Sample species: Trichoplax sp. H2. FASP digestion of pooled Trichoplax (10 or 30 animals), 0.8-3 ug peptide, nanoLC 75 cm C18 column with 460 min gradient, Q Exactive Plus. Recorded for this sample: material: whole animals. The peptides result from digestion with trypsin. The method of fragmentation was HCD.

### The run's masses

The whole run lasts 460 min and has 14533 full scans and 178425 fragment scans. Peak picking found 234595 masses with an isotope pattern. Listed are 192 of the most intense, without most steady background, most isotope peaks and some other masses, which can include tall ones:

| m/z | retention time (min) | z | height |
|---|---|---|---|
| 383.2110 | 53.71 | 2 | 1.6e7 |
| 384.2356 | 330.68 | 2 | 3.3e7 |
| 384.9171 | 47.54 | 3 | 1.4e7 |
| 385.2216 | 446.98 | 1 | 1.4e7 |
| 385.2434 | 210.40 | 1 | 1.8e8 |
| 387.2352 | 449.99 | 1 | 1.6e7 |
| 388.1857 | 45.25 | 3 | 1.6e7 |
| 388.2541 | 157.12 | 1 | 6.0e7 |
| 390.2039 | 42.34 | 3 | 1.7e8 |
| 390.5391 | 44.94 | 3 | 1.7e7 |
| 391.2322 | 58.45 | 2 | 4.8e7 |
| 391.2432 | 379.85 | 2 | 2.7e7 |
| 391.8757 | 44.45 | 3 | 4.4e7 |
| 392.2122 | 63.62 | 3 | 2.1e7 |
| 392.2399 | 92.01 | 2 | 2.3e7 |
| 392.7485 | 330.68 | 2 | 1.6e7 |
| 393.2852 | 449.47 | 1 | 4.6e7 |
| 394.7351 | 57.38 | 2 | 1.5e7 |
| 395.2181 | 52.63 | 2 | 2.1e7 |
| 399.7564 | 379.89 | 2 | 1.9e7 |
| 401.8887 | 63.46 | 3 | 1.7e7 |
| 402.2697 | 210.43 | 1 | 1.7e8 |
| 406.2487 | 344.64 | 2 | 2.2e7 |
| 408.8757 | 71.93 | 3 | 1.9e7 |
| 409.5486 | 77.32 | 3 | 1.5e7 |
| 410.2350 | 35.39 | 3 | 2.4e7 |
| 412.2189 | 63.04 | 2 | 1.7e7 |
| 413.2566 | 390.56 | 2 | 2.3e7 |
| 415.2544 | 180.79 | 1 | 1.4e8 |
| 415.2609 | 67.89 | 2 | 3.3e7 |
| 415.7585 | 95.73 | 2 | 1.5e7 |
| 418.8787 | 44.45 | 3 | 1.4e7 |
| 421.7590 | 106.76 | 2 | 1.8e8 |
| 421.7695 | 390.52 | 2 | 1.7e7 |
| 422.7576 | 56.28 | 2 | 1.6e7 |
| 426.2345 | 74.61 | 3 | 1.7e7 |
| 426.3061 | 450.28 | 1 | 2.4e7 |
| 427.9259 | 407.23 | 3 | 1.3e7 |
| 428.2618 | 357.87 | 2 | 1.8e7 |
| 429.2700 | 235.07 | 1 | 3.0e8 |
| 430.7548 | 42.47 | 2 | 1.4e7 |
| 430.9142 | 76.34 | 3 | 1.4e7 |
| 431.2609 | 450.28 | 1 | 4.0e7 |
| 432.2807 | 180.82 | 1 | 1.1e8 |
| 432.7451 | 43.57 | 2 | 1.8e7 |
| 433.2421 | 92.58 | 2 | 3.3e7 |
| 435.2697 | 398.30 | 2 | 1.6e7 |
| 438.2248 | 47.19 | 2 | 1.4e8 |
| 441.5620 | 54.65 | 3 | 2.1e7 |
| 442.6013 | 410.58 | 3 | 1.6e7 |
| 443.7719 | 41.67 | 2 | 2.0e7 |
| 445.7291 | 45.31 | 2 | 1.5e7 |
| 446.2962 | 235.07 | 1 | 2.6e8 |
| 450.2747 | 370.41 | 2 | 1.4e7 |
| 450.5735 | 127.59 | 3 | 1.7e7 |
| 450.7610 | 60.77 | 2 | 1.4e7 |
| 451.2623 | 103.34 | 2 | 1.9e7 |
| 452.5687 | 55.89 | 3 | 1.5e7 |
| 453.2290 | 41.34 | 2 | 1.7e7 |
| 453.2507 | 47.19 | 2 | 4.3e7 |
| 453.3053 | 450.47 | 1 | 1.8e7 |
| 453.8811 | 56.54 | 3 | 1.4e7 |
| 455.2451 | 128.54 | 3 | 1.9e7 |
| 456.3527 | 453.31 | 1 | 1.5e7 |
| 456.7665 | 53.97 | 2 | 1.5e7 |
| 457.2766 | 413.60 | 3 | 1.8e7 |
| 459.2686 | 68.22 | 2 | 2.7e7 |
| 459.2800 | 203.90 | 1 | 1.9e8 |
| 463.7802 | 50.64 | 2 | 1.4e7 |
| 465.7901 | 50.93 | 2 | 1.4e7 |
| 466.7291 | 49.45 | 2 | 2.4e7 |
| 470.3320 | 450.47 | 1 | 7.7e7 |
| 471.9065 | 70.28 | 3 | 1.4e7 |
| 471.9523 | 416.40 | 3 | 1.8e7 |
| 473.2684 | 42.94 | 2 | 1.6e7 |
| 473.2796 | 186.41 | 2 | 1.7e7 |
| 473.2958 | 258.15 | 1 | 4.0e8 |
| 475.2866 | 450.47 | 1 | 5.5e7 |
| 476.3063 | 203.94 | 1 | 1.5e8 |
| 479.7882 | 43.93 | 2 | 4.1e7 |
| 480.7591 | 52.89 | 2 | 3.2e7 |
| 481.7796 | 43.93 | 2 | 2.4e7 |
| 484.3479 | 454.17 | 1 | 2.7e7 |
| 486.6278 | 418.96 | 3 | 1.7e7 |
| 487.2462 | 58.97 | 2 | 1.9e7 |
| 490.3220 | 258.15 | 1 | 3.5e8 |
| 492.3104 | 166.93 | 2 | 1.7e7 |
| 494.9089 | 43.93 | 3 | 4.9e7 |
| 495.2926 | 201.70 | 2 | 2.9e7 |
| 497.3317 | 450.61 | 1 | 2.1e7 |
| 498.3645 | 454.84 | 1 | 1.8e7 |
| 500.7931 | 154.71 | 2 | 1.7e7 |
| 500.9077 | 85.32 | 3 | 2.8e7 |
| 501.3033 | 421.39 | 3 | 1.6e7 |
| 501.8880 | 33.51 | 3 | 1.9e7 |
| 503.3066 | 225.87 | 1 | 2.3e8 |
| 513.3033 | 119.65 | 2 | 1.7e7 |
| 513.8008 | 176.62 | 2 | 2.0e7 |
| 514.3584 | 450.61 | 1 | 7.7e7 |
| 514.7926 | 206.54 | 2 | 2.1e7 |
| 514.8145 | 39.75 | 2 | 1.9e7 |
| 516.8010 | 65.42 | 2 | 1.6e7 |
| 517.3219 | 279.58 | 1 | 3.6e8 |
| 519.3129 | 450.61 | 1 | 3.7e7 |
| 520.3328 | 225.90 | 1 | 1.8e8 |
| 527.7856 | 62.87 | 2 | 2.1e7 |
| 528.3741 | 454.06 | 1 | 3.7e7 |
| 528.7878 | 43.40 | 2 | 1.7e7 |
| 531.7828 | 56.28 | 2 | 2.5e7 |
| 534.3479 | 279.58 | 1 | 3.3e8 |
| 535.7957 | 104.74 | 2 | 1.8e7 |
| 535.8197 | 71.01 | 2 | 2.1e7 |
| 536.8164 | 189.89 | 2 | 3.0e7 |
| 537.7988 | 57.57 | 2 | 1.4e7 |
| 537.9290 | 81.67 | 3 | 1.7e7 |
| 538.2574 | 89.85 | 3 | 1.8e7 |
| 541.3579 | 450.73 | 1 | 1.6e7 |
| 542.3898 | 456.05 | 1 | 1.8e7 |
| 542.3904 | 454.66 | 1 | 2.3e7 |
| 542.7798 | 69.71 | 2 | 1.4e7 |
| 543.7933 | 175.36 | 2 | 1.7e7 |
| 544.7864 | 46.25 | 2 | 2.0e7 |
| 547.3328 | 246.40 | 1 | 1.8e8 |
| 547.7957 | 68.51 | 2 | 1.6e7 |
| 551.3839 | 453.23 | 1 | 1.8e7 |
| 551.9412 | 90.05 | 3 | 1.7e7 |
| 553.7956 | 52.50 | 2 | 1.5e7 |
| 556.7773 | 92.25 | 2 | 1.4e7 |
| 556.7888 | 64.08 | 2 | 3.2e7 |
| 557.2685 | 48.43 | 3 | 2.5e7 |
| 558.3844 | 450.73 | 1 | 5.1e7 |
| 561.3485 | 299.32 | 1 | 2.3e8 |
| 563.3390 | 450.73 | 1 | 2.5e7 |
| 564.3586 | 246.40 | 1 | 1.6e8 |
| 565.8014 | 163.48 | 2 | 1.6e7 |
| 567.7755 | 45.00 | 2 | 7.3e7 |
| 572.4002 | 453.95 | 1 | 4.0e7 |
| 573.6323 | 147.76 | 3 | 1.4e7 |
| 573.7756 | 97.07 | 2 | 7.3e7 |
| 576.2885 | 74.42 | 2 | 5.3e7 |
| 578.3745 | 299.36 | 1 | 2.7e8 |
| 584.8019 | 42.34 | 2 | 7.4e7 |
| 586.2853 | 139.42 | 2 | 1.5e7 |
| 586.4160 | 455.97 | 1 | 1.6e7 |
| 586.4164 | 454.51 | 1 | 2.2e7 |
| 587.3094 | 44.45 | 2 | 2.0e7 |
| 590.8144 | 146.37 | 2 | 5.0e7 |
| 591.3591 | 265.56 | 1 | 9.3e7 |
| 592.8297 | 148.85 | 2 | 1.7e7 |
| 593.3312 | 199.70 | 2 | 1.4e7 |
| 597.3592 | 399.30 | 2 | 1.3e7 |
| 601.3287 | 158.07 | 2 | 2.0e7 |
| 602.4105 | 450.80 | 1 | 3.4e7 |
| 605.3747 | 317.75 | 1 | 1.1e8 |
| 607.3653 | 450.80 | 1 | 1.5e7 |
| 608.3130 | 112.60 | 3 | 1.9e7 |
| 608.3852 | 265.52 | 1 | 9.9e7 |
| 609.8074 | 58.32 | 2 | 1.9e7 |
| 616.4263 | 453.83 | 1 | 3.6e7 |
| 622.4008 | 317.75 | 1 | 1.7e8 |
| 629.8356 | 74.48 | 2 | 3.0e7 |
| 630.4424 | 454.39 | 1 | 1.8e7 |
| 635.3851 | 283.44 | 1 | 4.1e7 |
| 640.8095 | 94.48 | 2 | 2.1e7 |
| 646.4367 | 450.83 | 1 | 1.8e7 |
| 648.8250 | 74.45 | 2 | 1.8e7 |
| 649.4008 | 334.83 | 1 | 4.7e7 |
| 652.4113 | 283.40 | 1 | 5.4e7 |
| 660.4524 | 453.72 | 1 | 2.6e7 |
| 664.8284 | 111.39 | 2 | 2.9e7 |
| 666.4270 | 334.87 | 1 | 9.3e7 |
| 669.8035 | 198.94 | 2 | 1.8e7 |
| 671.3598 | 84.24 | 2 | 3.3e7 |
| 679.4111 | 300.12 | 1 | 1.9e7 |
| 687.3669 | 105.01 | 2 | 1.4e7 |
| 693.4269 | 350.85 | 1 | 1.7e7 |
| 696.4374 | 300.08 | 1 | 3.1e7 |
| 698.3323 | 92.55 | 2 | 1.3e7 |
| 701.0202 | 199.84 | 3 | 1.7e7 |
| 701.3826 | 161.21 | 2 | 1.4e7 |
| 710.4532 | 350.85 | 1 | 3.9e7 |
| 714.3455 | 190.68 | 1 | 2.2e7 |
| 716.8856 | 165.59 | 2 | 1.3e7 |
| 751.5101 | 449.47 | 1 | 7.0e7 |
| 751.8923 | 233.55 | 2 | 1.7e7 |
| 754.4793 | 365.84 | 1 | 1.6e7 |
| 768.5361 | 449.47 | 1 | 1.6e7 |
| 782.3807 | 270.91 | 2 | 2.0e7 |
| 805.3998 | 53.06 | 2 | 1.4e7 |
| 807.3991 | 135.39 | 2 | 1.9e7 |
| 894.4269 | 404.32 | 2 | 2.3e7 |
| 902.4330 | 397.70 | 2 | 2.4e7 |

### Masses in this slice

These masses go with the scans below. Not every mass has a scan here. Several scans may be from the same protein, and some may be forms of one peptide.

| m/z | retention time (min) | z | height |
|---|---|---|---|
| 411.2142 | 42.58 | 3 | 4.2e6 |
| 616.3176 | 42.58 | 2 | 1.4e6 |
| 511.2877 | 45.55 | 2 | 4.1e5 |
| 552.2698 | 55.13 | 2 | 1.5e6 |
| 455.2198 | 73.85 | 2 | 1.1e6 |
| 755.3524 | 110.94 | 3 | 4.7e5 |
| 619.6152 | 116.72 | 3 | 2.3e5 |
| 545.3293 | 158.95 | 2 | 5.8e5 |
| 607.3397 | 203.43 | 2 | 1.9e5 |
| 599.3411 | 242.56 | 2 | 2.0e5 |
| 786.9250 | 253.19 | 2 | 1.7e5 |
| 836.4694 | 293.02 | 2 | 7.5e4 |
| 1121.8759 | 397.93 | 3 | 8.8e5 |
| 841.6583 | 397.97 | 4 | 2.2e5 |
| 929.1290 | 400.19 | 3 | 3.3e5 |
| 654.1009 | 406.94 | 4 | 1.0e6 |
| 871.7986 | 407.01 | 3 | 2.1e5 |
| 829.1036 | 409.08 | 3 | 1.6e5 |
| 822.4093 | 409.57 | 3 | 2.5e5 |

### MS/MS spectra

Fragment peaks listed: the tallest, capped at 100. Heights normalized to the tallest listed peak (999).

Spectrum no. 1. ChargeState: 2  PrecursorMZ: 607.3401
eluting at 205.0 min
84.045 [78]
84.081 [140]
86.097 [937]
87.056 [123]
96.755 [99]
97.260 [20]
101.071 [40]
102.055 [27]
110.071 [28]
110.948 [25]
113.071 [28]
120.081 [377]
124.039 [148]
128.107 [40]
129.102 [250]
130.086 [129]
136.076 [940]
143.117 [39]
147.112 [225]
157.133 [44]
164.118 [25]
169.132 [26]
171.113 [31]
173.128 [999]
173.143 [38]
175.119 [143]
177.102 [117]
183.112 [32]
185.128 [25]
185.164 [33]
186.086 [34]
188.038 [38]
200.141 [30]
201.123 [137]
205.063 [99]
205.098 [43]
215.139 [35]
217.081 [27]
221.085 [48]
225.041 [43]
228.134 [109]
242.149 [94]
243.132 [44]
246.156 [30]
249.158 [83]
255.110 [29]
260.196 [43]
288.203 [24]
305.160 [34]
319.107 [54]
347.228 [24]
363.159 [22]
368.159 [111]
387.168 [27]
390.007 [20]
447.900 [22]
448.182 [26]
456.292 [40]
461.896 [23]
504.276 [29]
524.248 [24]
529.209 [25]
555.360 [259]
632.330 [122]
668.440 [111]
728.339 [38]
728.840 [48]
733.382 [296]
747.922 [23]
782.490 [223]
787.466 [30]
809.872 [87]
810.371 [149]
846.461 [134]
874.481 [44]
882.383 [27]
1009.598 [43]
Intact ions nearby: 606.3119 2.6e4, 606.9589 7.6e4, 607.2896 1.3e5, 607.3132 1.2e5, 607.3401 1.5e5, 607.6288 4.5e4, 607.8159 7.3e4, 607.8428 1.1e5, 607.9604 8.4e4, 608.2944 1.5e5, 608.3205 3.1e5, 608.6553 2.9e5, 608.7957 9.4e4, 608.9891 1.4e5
Ion assignments:
| m/z | ion |
|---|---|
| 86.097 | L/I immonium |
| 87.056 | N immonium |
| 175.119 | y1 |
| 205.063 | b2 |
| 246.156 | y2 |
| 255.110 | b3-CH4SO |
| 319.107 | b3 |
| 529.209 | b5-NH3 |
| 555.360 | y5 |
| 668.440 | y6 |
| 782.490 | y7 |
First choice: GM[Oxidation]NLNLPVIAR (confident)
From: Succinate--CoA ligase [GDP-forming] subunit beta, mitochondrial (TRIADDRAFT_55336, B3RUL6, Trichoplax adhaerens)

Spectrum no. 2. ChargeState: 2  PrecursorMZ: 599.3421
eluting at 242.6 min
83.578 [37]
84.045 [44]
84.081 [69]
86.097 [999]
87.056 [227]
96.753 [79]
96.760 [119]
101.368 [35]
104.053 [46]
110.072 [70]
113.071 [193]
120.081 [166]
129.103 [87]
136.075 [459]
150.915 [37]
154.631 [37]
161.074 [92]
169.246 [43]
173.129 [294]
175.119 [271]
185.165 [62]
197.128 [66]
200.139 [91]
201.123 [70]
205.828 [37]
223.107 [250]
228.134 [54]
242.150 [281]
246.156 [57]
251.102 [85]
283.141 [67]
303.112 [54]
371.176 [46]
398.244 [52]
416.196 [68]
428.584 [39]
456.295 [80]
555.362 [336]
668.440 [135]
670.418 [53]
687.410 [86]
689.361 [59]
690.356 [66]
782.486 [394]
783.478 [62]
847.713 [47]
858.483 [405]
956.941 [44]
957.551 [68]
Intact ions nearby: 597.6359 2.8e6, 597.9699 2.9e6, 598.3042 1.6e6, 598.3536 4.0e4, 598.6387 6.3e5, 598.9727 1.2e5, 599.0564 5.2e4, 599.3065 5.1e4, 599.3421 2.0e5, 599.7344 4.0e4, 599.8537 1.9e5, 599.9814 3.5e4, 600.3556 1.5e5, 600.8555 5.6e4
Against scan 1, the neutral mass is about 16.00 Da lighter. Recurring here: that scan's y1, y2, y5, y6 and y7. Shifted by that mass: that scan's b3 to 303.112.
Ion assignments:
| m/z | ion |
|---|---|
| 86.097 | L/I immonium |
| 87.056 | N immonium |
| 104.053 | M immonium |
| 161.074 | a2 |
| 175.119 | y1 |
| 246.156 | y2 |
| 303.112 | b3 |
| 416.196 | b4 |
| 555.362 | y5 |
| 668.440 | y6 |
| 782.486 | y7 |
First choice: GMNLNLPVIAR (confident)
From: Succinate--CoA ligase [GDP-forming] subunit beta, mitochondrial (TRIADDRAFT_55336, B3RUL6, Trichoplax adhaerens)

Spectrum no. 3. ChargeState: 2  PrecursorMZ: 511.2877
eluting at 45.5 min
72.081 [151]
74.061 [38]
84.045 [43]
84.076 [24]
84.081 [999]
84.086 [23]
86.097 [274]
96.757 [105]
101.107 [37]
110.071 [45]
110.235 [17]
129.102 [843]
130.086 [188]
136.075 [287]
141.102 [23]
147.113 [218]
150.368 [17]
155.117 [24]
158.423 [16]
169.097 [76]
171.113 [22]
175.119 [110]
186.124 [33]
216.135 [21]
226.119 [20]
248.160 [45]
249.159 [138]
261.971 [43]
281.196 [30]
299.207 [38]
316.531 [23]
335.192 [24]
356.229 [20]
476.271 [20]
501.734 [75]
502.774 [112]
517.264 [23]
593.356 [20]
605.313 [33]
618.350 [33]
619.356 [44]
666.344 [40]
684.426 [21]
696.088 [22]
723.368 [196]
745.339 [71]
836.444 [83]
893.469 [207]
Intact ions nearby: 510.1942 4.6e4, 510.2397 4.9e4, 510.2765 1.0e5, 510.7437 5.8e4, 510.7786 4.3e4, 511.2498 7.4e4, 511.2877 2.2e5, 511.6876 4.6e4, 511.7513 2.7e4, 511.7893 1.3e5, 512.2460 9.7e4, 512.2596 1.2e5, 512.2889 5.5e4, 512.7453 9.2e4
Ion assignments:
| m/z | ion |
|---|---|
| 74.061 | T immonium |
| 84.081 | K-NH3 immonium |
| 86.097 | L/I immonium |
| 101.107 | a1 |
| 129.102 | y1-H2O |
| 130.086 | y1-NH3 |
| 136.075 | Y immonium |
| 147.113 | y1 |
| 169.097 | b2-NH3 |
| 186.124 | b2 |
| 226.119 | int(GPA) |
| 248.160 | y2 |
| 281.196 | b3-H2O |
| 299.207 | b3 |
| 335.192 | y3 |
| 356.229 | b4 |
| 502.774 | prec-NH3²⁺ |
| 666.344 | y6 |
| 723.368 | y7 |
| 836.444 | y8 |
| 893.469 | y9 |
First choice: KGIGPAYSTK (confident)
From: Adenylosuccinate synthetase (TRIADDRAFT_26635, B3S0D3, Trichoplax adhaerens)

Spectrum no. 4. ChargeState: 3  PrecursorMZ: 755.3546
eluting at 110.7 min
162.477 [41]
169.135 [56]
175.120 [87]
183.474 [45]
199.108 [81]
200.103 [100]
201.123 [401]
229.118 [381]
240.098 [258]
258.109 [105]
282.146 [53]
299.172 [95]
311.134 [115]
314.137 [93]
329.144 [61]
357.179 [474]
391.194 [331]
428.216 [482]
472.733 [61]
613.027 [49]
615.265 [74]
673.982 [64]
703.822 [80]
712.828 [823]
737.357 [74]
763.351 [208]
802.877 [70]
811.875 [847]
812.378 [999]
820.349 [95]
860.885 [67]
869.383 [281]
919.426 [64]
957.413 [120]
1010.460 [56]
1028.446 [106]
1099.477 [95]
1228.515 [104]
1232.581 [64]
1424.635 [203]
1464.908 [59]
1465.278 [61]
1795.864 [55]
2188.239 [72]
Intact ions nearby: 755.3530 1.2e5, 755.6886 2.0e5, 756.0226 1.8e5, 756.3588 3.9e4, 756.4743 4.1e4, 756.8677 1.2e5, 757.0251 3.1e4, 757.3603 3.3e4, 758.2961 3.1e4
Ion assignments: no assignments
First choice: unknown

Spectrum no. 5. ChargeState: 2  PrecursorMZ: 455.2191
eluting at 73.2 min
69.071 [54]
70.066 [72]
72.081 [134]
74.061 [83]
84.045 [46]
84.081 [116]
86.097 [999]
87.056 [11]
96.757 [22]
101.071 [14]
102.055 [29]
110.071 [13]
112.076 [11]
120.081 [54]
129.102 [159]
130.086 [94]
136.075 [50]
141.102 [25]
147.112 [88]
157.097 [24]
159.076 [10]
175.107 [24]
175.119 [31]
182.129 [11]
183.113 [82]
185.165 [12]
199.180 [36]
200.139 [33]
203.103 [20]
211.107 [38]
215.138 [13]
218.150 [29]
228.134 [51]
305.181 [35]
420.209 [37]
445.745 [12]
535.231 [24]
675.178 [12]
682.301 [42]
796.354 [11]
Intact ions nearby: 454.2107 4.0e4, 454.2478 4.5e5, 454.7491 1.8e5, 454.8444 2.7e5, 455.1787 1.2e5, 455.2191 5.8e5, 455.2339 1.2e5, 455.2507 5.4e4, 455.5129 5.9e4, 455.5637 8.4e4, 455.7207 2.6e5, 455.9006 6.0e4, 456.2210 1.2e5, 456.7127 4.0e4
Ion assignments:
| m/z | ion |
|---|---|
| 84.081 | K-NH3 immonium |
| 86.097 | L/I immonium |
| 87.056 | N immonium |
| 120.081 | F immonium |
| 129.102 | y1-H2O |
| 130.086 | y1-NH3 |
| 147.112 | y1 |
| 159.076 | int(SA) |
| 200.139 | a2 |
| 211.107 | b2-NH3 |
| 218.150 | y2 |
| 228.134 | b2 |
| 305.181 | y3 |
| 420.209 | y4 |
| 535.231 | y5 |
| 682.301 | y6 |
First choice: INFDDSAK (confident)
From: Succinate--CoA ligase [GDP-forming] subunit beta, mitochondrial (TRIADDRAFT_55336, B3RUL6, Trichoplax adhaerens)

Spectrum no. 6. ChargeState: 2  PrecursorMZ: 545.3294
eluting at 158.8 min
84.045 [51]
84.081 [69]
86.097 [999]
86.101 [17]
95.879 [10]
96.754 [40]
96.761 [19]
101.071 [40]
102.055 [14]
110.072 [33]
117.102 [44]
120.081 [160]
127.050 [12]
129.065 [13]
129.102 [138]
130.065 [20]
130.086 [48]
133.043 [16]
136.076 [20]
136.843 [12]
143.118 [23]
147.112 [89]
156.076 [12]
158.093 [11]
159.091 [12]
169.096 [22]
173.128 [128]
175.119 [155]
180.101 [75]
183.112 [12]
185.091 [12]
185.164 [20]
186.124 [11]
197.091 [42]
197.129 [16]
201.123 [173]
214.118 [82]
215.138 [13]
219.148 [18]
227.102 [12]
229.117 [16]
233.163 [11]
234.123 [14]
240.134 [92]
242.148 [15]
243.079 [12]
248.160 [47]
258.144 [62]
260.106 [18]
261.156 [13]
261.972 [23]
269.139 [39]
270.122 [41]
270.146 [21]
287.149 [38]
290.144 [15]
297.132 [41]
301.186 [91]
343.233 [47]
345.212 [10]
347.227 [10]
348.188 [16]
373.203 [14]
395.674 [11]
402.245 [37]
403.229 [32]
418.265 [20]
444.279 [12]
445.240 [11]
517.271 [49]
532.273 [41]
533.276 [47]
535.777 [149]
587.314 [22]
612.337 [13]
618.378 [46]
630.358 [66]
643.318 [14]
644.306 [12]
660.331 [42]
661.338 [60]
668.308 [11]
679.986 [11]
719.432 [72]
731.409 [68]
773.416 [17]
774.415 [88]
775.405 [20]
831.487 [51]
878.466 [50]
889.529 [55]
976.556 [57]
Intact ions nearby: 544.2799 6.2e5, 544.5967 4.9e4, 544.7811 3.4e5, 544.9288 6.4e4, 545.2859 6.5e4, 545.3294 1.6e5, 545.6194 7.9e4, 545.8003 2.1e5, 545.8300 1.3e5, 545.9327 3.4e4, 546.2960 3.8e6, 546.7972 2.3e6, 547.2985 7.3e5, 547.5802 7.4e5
Ion assignments:
| m/z | ion |
|---|---|
| 84.081 | K-NH3 immonium |
| 86.097 | L/I immonium |
| 129.102 | y1-H2O |
| 130.086 | y1-NH3 |
| 147.112 | y1 |
| 173.128 | a2 |
| 183.112 | b2-H2O |
| 197.129 | int(LT-H2O) |
| 201.123 | b2 |
| 215.138 | int(LT) |
| 240.134 | b3-H2O |
| 248.160 | y2 |
| 258.144 | b3 |
| 301.186 | y6-NH3²⁺ |
| 347.227 | y3 |
| 418.265 | y4 |
| 618.378 | y6 |
| 719.432 | y7 |
| 889.529 | y9 |
| 976.556 | y10 |
First choice: ISGLTSIAVTK (confident)
From: Adenylosuccinate synthetase (TRIADDRAFT_26635, B3S0D3, Trichoplax adhaerens)
Likely co-fragmented peptide: QWLQEIDR, charge 2, m/z 544.28; its peaks: y1 175.119, y2 290.144, y3 403.229, y4 532.273, y5 660.331, y6 773.416

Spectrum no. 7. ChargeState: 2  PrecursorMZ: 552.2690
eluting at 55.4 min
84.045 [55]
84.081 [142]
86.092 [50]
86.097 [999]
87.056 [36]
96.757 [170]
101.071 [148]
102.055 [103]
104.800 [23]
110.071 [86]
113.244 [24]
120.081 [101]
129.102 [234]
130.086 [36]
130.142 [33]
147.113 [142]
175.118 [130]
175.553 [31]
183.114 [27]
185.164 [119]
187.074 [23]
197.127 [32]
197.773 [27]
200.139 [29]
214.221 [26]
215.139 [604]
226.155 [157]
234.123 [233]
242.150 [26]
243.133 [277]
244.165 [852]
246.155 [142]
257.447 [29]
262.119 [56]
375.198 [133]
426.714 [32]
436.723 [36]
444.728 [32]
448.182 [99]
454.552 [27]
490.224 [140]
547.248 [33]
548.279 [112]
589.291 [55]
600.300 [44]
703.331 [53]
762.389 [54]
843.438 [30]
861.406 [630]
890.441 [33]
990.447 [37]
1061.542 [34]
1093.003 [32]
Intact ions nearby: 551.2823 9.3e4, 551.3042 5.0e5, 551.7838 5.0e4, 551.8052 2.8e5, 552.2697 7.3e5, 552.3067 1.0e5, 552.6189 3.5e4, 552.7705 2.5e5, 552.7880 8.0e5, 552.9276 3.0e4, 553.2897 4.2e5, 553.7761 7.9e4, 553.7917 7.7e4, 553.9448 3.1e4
Ion assignments:
| m/z | ion |
|---|---|
| 84.045 | E-H2O immonium |
| 86.097 | L/I immonium |
| 87.056 | N immonium |
| 102.055 | E immonium |
| 175.118 | y1 |
| 215.139 | a2 |
| 243.133 | b2 |
| 246.155 | y2 |
| 375.198 | y3 |
| 490.224 | y4 |
| 589.291 | y5 |
| 703.331 | y6 |
| 861.406 | y8 |
| 990.447 | y9 |
First choice: LEGTNVDEAR (confident)
From: Succinate--CoA ligase [GDP-forming] subunit beta, mitochondrial (TRIADDRAFT_55336, B3RUL6, Trichoplax adhaerens)

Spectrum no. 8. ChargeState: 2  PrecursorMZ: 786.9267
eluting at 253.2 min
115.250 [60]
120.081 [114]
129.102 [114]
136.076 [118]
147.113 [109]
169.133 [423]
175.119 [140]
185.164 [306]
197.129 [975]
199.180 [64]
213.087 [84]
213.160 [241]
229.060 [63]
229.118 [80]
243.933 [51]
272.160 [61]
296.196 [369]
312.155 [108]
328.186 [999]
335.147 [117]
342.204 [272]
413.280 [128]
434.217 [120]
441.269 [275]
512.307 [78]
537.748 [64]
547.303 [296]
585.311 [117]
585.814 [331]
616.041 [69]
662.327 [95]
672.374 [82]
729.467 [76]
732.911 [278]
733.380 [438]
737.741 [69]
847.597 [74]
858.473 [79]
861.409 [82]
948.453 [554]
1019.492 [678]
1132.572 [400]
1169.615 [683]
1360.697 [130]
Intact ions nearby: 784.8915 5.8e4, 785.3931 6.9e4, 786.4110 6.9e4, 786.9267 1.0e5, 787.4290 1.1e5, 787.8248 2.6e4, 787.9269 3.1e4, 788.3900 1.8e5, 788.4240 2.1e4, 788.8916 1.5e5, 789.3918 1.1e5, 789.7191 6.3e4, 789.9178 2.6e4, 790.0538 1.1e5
Ion assignments:
| m/z | ion |
|---|---|
| 175.119 | y1 |
| 185.164 | a2 |
| 213.160 | b2 |
| 229.118 | int(DL) |
| 272.160 | int(LAS) |
| 328.186 | b3 |
| 335.147 | y2 |
| 342.204 | int(DLL) |
| 434.217 | y3 |
| 441.269 | b4 |
| 547.303 | y4 |
| 662.327 | y5 |
| 948.453 | y8 |
| 1019.492 | y9 |
| 1132.572 | y10 |
| 1360.697 | y12 |
First choice: IVDLLASQADIVC[Carbamidomethyl]R (confident)
From: Adenylosuccinate synthetase (TRIADDRAFT_26635, B3S0D3, Trichoplax adhaerens)

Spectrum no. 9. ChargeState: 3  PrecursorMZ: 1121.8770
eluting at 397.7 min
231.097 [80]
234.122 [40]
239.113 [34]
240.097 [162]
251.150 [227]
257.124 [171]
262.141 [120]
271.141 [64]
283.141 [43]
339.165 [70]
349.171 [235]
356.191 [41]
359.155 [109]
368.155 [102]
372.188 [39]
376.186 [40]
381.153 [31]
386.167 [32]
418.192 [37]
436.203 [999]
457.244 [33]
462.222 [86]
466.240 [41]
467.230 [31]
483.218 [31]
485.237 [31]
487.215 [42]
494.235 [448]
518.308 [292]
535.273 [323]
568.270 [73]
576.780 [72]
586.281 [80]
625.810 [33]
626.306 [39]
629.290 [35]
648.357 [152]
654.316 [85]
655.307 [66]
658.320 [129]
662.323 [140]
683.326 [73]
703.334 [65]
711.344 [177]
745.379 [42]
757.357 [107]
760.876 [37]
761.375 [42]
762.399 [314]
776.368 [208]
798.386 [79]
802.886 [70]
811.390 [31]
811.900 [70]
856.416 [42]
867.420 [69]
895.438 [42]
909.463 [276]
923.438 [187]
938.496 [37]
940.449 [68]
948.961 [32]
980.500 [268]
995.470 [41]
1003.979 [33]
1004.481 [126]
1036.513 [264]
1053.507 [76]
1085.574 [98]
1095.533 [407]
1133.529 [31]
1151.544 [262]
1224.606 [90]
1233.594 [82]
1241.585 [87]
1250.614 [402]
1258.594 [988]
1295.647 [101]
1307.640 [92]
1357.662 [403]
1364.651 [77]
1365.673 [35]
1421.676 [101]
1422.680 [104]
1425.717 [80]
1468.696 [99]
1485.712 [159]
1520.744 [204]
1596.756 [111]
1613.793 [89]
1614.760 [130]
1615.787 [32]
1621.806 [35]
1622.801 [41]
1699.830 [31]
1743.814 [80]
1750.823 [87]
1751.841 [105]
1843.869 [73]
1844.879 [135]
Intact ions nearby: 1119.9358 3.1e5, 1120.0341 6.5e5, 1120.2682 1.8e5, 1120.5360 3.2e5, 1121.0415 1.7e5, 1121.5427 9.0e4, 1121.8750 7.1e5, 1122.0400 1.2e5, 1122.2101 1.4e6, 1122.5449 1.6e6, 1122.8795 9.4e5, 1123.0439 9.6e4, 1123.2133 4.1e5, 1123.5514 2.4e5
Ion assignments:
| m/z | ion |
|---|---|
| 231.097 | int(TE) |
| 251.150 | b2 |
| 257.124 | int(QQ) |
| 262.141 | y2 |
| 271.141 | int(VGGG) |
| 283.141 | int(PAN) |
| 349.171 | y3 |
| 356.191 | int(QQV) |
| 359.155 | int(TEQ) |
| 368.155 | int(EQQ-H2O) |
| 376.186 | int(FLD) |
| 381.153 | int(HGGE) |
| 386.167 | int(EQQ) |
| 418.192 | y4-H2O |
| 436.203 | y4 |
| 462.222 | b9²⁺ |
| 466.240 | a5 |
| 485.237 | int(EQQV) |
| 487.215 | int(TEQQ) |
| 494.235 | b5 |
| 535.273 | y5 |
| 625.810 | b12²⁺ |
| 626.306 | b12²⁺ M+1 |
| 648.357 | y6 |
| 654.316 | b13²⁺ |
| 658.320 | int(PANFLD) |
| 662.323 | b7 |
| 711.344 | b15²⁺ |
| 745.379 | y7-NH3 |
| 760.876 | b16²⁺ |
| 761.375 | b16²⁺ M+1 |
| 762.399 | y7 |
| 776.368 | b8 |
| 798.386 | y14-H2O²⁺ |
| 802.886 | b17-NH3²⁺ |
| 811.390 | b17²⁺ |
| 867.420 | b18-NH3²⁺ |
| 895.438 | a9 |
| 909.463 | y8 |
| 923.438 | b9 |
| 980.500 | y9 |
| 995.470 | b20-NH3²⁺ |
| 1003.979 | b20²⁺ |
| 1036.513 | b10 |
| 1053.507 | b21²⁺ |
| 1095.533 | y10 |
| 1133.529 | b11-H2O |
| 1151.544 | b11 |
| 1233.594 | b12-NH3 |
| 1250.614 | b12 |
| 1258.594 | y11 |
| 1307.640 | b13 |
| 1357.662 | y12 |
| 1364.651 | b14 |
| 1421.676 | b15 |
| 1422.680 | b15 M+1 |
| 1468.696 | y13-NH3 |
| 1485.712 | y13 |
| 1520.744 | b16 |
| 1596.756 | y14-NH3 |
| 1613.793 | y14 |
| 1621.806 | b17 |
| 1622.801 | b17 M+1 |
| 1750.823 | b18 |
| 1751.841 | b18 M+1 |
| 1843.869 | y16 |
| 1844.879 | y16 M+1 |
First choice: LHGGEPANFLDVGGGVTEQQVYDAFNLVSSDK (confident)
From: Succinate--CoA ligase [GDP-forming] subunit beta, mitochondrial (TRIADDRAFT_55336, B3RUL6, Trichoplax adhaerens)

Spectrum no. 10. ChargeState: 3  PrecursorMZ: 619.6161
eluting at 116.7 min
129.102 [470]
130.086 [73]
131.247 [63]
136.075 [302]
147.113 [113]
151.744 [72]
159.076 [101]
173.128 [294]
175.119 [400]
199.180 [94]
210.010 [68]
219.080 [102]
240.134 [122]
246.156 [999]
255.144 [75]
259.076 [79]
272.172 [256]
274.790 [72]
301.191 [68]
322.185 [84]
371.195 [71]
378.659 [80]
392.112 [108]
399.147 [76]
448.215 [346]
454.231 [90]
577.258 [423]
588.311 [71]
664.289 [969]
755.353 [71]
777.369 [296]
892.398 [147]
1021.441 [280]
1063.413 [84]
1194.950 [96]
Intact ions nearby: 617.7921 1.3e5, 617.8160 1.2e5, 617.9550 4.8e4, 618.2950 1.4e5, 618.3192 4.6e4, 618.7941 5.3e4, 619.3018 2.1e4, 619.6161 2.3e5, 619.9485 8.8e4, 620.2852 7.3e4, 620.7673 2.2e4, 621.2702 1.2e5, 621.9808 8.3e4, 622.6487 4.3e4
Ion assignments:
| m/z | ion |
|---|---|
| 175.119 | y1 |
| 219.080 | int(AM[Oxidation]) |
| 240.134 | b2-NH3 |
| 246.156 | y2 |
| 392.112 | int(M[Oxidation]ED) |
| 448.215 | y4 |
| 454.231 | b4-NH3 |
| 577.258 | y5 |
| 664.289 | y6 |
| 777.369 | y7 |
| 892.398 | y8 |
| 1021.441 | y9 |
First choice: QKDVFAM[Oxidation]EDLSESDAR (confident)
From: Succinate--CoA ligase [GDP-forming] subunit beta, mitochondrial (TRIADDRAFT_55336, B3RUL6, Trichoplax adhaerens)

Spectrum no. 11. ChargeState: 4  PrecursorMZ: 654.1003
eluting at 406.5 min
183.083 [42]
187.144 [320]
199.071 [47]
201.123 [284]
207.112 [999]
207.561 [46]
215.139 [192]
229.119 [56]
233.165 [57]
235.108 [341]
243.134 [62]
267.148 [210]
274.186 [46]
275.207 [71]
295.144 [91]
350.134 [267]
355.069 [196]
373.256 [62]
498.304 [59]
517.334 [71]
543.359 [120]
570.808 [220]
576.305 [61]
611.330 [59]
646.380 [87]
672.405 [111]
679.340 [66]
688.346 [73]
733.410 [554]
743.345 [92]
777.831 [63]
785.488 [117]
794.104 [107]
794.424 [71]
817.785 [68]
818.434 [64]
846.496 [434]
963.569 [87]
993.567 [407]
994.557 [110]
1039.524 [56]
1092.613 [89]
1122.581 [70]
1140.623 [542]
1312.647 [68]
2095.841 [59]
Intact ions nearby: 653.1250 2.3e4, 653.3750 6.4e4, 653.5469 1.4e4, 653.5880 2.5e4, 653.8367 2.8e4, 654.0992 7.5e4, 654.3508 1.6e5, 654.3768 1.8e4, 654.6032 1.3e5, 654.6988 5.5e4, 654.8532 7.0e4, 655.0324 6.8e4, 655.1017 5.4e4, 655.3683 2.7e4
Ion assignments:
| m/z | ion |
|---|---|
| 201.123 | int(SI) |
| 207.112 | a2 |
| 215.139 | int(IE-CO) |
| 229.119 | int(DI) |
| 235.108 | b2 |
| 243.134 | int(IE) |
| 267.148 | int(FF-CO) |
| 275.207 | y2 |
| 295.144 | int(FF) |
| 350.134 | b3 |
| 498.304 | int(DIIR) |
| 517.334 | y4 |
| 570.808 | y9²⁺ |
| 576.305 | b5 |
| 646.380 | y5 |
| 679.340 | b12-NH3²⁺ |
| 733.410 | y6 |
| 846.496 | y7 |
| 993.567 | y8 |
| 1140.623 | y9 |
First choice: YADIIRPSIEDTVFFLSEELKK (fairly confident)
From: Adenylosuccinate synthetase (TRIADDRAFT_26635, B3S0D3, Trichoplax adhaerens)

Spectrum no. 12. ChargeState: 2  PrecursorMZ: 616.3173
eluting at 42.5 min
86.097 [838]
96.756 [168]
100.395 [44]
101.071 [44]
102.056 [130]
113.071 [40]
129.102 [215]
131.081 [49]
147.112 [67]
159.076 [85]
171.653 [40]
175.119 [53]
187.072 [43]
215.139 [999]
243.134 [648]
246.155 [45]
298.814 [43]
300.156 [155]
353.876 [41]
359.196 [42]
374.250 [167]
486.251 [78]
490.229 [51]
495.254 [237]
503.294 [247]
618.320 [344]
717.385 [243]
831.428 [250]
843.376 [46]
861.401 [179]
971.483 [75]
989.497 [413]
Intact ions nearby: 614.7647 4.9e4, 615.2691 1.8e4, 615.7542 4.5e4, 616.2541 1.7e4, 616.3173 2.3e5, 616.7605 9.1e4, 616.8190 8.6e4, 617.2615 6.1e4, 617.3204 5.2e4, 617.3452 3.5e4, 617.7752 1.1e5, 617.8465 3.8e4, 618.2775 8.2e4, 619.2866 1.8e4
Compared with scan 7, this peptide measures about 128.10 Da heavier. Shared peaks include that scan's b2. Moved by the same mass: that scan's y2 to 374.250 (y3 here), y3 to 503.294 (y4 here), y4 to 618.320 (y5 here), y5 to 717.385 (y6 here), y6 to 831.428 (y7 here).
Ion assignments:
| m/z | ion |
|---|---|
| 86.097 | L/I immonium |
| 102.056 | E immonium |
| 129.102 | y1-H2O |
| 131.081 | int(GT-CO) |
| 147.112 | y1 |
| 159.076 | int(GT) |
| 187.072 | int(EG) |
| 215.139 | a2 |
| 243.134 | b2 |
| 300.156 | b3 |
| 359.196 | y6²⁺ |
| 374.250 | y3 |
| 486.251 | y9-H2O²⁺ |
| 495.254 | y9²⁺ |
| 503.294 | y4 |
| 618.320 | y5 |
| 717.385 | y6 |
| 831.428 | y7 |
| 971.483 | y9-H2O |
| 989.497 | y9 |
First choice: LEGTNVDEARK (confident)
From: Succinate--CoA ligase [GDP-forming] subunit beta, mitochondrial (TRIADDRAFT_55336, B3RUL6, Trichoplax adhaerens)

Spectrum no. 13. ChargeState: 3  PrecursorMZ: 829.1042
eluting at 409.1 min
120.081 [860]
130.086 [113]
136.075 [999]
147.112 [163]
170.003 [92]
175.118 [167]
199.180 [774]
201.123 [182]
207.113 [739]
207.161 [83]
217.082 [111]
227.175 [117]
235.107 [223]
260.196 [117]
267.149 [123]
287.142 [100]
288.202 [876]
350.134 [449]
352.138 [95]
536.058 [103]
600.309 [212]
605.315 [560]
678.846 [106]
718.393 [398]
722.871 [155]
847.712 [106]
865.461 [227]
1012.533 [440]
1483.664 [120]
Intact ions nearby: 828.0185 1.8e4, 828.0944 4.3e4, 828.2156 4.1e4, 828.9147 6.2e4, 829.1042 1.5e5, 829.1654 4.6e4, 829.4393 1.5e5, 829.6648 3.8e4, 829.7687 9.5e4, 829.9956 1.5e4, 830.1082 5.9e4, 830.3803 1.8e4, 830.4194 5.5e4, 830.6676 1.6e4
Compared with scan 11, this peptide measures about 128.08 Da lighter. Shared peaks include that scan's b2 and b3. Shifted by that mass: that scan's y6 to 605.315 (y5 here), y9 to 1012.533 (y8 here).
Ion assignments:
| m/z | ion |
|---|---|
| 120.081 | F immonium |
| 130.086 | y1-NH3 |
| 136.075 | Y immonium |
| 147.112 | y1 |
| 199.180 | int(II-CO) |
| 201.123 | int(SI) |
| 207.113 | a2 |
| 217.082 | int(DT) |
| 227.175 | int(II) |
| 235.107 | b2 |
| 260.196 | y2 |
| 350.134 | b3 |
| 605.315 | y5 |
| 678.846 | b12-H2O²⁺ |
| 718.393 | y6 |
| 865.461 | y7 |
| 1012.533 | y8 |
First choice: YADIIRPSIEDTVFFLSEELK (fairly confident)
From: Adenylosuccinate synthetase (TRIADDRAFT_26635, B3S0D3, Trichoplax adhaerens)

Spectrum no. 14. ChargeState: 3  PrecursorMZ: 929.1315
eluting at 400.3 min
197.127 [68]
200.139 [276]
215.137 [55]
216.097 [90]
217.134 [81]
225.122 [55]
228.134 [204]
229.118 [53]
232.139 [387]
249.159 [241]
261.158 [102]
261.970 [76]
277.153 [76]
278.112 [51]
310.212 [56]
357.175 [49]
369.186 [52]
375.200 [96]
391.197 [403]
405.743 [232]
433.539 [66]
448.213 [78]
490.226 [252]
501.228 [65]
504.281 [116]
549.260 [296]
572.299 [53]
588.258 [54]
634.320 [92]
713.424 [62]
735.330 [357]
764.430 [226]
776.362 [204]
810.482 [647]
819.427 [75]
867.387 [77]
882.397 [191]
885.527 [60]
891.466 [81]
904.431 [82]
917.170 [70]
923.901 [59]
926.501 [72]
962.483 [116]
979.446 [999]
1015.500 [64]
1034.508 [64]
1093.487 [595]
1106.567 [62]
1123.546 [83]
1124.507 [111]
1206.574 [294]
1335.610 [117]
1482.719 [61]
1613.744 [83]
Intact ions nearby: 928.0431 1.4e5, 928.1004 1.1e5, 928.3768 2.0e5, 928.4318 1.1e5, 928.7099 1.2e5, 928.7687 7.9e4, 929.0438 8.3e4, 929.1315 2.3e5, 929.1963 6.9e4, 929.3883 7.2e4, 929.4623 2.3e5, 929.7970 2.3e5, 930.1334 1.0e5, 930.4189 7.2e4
Ion assignments:
| m/z | ion |
|---|---|
| 200.139 | int(NL-CO) |
| 216.097 | y4-NH3²⁺ |
| 228.134 | int(NL) |
| 229.118 | int(VE) |
| 232.139 | y2 |
| 249.159 | a2 |
| 261.158 | int(LF) |
| 277.153 | b2 |
| 278.112 | int(YN) |
| 357.175 | int(QVE) |
| 375.200 | int(NLF) |
| 391.197 | b3 |
| 448.213 | y4 |
| 490.226 | y9²⁺ |
| 504.281 | b4 |
| 549.260 | y5 |
| 634.320 | b5-NH3 |
| 735.330 | y7 |
| 764.430 | b6 |
| 882.397 | y8 |
| 979.446 | y9 |
| 1093.487 | y10 |
| 1206.574 | y11 |
| 1335.610 | y12 |
First choice: LYNLFLSVDASQVEINPFGETTDGR (confident)
From: Succinate--CoA ligase [GDP-forming] subunit beta, mitochondrial (TRIADDRAFT_55336, B3RUL6, Trichoplax adhaerens)

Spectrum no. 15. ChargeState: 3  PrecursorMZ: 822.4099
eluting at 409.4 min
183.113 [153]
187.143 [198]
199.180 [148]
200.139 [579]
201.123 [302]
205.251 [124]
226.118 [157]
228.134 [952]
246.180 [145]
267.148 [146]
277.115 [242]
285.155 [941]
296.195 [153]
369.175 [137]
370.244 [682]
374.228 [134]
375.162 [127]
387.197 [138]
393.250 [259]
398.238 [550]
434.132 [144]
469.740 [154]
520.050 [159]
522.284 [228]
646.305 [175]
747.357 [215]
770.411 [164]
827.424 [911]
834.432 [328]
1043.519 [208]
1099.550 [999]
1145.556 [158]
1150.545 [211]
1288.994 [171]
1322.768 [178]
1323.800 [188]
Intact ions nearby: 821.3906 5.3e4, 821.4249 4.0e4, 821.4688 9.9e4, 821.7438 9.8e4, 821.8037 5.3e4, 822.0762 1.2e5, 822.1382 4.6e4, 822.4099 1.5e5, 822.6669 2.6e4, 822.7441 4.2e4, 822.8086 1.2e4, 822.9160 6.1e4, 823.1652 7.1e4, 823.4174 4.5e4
Ion assignments:
| m/z | ion |
|---|---|
| 200.139 | a3 |
| 228.134 | b3 |
| 246.180 | y2 |
| 267.148 | b4-H2O |
| 277.115 | int(FE) |
| 285.155 | b4 |
| 370.244 | a5 |
| 393.250 | y3 |
| 398.238 | b5 |
| 469.740 | y8-NH3²⁺ |
| 522.284 | y4 |
| 770.411 | y6 |
| 827.424 | y7 |
| 1099.550 | y10 |
| 1150.545 | b11 |
First choice: GIGGIFFDDLDTLGSQGTFEFVK picked at isotope +2 (fairly confident)
From: coproporphyrinogen oxidase (TRIADDRAFT_25736, B3RYM5, Trichoplax adhaerens)

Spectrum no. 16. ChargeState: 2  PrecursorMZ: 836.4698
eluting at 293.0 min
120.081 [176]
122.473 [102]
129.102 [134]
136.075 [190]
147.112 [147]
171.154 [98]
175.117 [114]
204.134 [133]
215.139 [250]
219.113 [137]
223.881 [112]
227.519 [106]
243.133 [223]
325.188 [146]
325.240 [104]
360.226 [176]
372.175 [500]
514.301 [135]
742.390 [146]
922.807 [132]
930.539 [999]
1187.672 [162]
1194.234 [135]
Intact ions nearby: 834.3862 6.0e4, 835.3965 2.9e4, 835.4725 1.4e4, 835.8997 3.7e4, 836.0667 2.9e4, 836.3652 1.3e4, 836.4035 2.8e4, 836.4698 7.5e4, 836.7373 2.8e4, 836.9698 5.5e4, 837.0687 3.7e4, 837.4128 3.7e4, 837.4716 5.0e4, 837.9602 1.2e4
Ion assignments:
| m/z | ion |
|---|---|
| 120.081 | F immonium |
| 129.102 | y1-H2O |
| 147.112 | y1 |
| 204.134 | y2 |
| 215.139 | a2 |
| 243.133 | b2 |
| 325.188 | int(PVQ) |
| 360.226 | y4 |
| 372.175 | b3 |
| 742.390 | b7 |
| 930.539 | y9 |
| 1187.672 | y12 |
First choice: IEELSGIPVQFVGVGK (fairly confident)
From: Adenylosuccinate synthetase (TRIADDRAFT_26635, B3S0D3, Trichoplax adhaerens)

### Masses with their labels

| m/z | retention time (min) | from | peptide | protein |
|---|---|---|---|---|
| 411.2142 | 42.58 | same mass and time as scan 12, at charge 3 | LEGTNVDEARK | Succinate--CoA ligase [GDP-forming] subunit beta, mitochondrial (B3RUL6) |
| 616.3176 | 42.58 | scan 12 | LEGTNVDEARK | Succinate--CoA ligase [GDP-forming] subunit beta, mitochondrial (B3RUL6) |
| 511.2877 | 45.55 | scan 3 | KGIGPAYSTK | TRIADDRAFT_26635 |
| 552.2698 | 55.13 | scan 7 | LEGTNVDEAR | Succinate--CoA ligase [GDP-forming] subunit beta, mitochondrial (B3RUL6) |
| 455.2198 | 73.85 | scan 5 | INFDDSAK | Succinate--CoA ligase [GDP-forming] subunit beta, mitochondrial (B3RUL6) |
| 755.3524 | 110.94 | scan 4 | not assigned | - |
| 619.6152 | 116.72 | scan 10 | QKDVFAM[Oxidation]EDLSESDAR | Succinate--CoA ligase [GDP-forming] subunit beta, mitochondrial (B3RUL6) |
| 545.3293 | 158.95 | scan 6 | ISGLTSIAVTK | TRIADDRAFT_26635 |
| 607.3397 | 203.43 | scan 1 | GM[Oxidation]NLNLPVIAR | Succinate--CoA ligase [GDP-forming] subunit beta, mitochondrial (B3RUL6) |
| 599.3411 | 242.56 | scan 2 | GMNLNLPVIAR | Succinate--CoA ligase [GDP-forming] subunit beta, mitochondrial (B3RUL6) |
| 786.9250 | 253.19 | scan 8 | IVDLLASQADIVC[Carbamidomethyl]R | TRIADDRAFT_26635 |
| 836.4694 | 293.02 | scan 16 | IEELSGIPVQFVGVGK | TRIADDRAFT_26635 |
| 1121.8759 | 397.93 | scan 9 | LHGGEPANFLDVGGGVTEQQVYDAFNLVSSDK | Succinate--CoA ligase [GDP-forming] subunit beta, mitochondrial (B3RUL6) |
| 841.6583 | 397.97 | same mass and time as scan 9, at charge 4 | LHGGEPANFLDVGGGVTEQQVYDAFNLVSSDK | Succinate--CoA ligase [GDP-forming] subunit beta, mitochondrial (B3RUL6) |
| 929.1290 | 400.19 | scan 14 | LYNLFLSVDASQVEINPFGETTDGR | Succinate--CoA ligase [GDP-forming] subunit beta, mitochondrial (B3RUL6) |
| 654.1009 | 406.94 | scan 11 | YADIIRPSIEDTVFFLSEELKK | TRIADDRAFT_26635 |
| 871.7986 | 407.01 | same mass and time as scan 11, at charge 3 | YADIIRPSIEDTVFFLSEELKK | TRIADDRAFT_26635 |
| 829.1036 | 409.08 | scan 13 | YADIIRPSIEDTVFFLSEELK | TRIADDRAFT_26635 |
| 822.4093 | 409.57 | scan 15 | GIGGIFFDDLDTLGSQGTFEFVK picked at isotope +2 | coproporphyrinogen oxidase (B3RYM5) |

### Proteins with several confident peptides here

- Scans 1, 2, 5, 7, 9, 10, 12 and 14: 7 peptides of Succinate--CoA ligase [GDP-forming] subunit beta, mitochondrial (TRIADDRAFT_55336, B3RUL6, Trichoplax adhaerens). These scans cover residues 224-248, 256-263, 266-281, 318-349 and 378-399 of its 426 residues.
- Scans 3, 6, 8, 11, 13 and 16: 6 peptides of Adenylosuccinate synthetase (TRIADDRAFT_26635, B3S0D3, Trichoplax adhaerens). These scans cover residues 37-50, 150-159, 209-230, 338-348 and 418-433 of its 442 residues.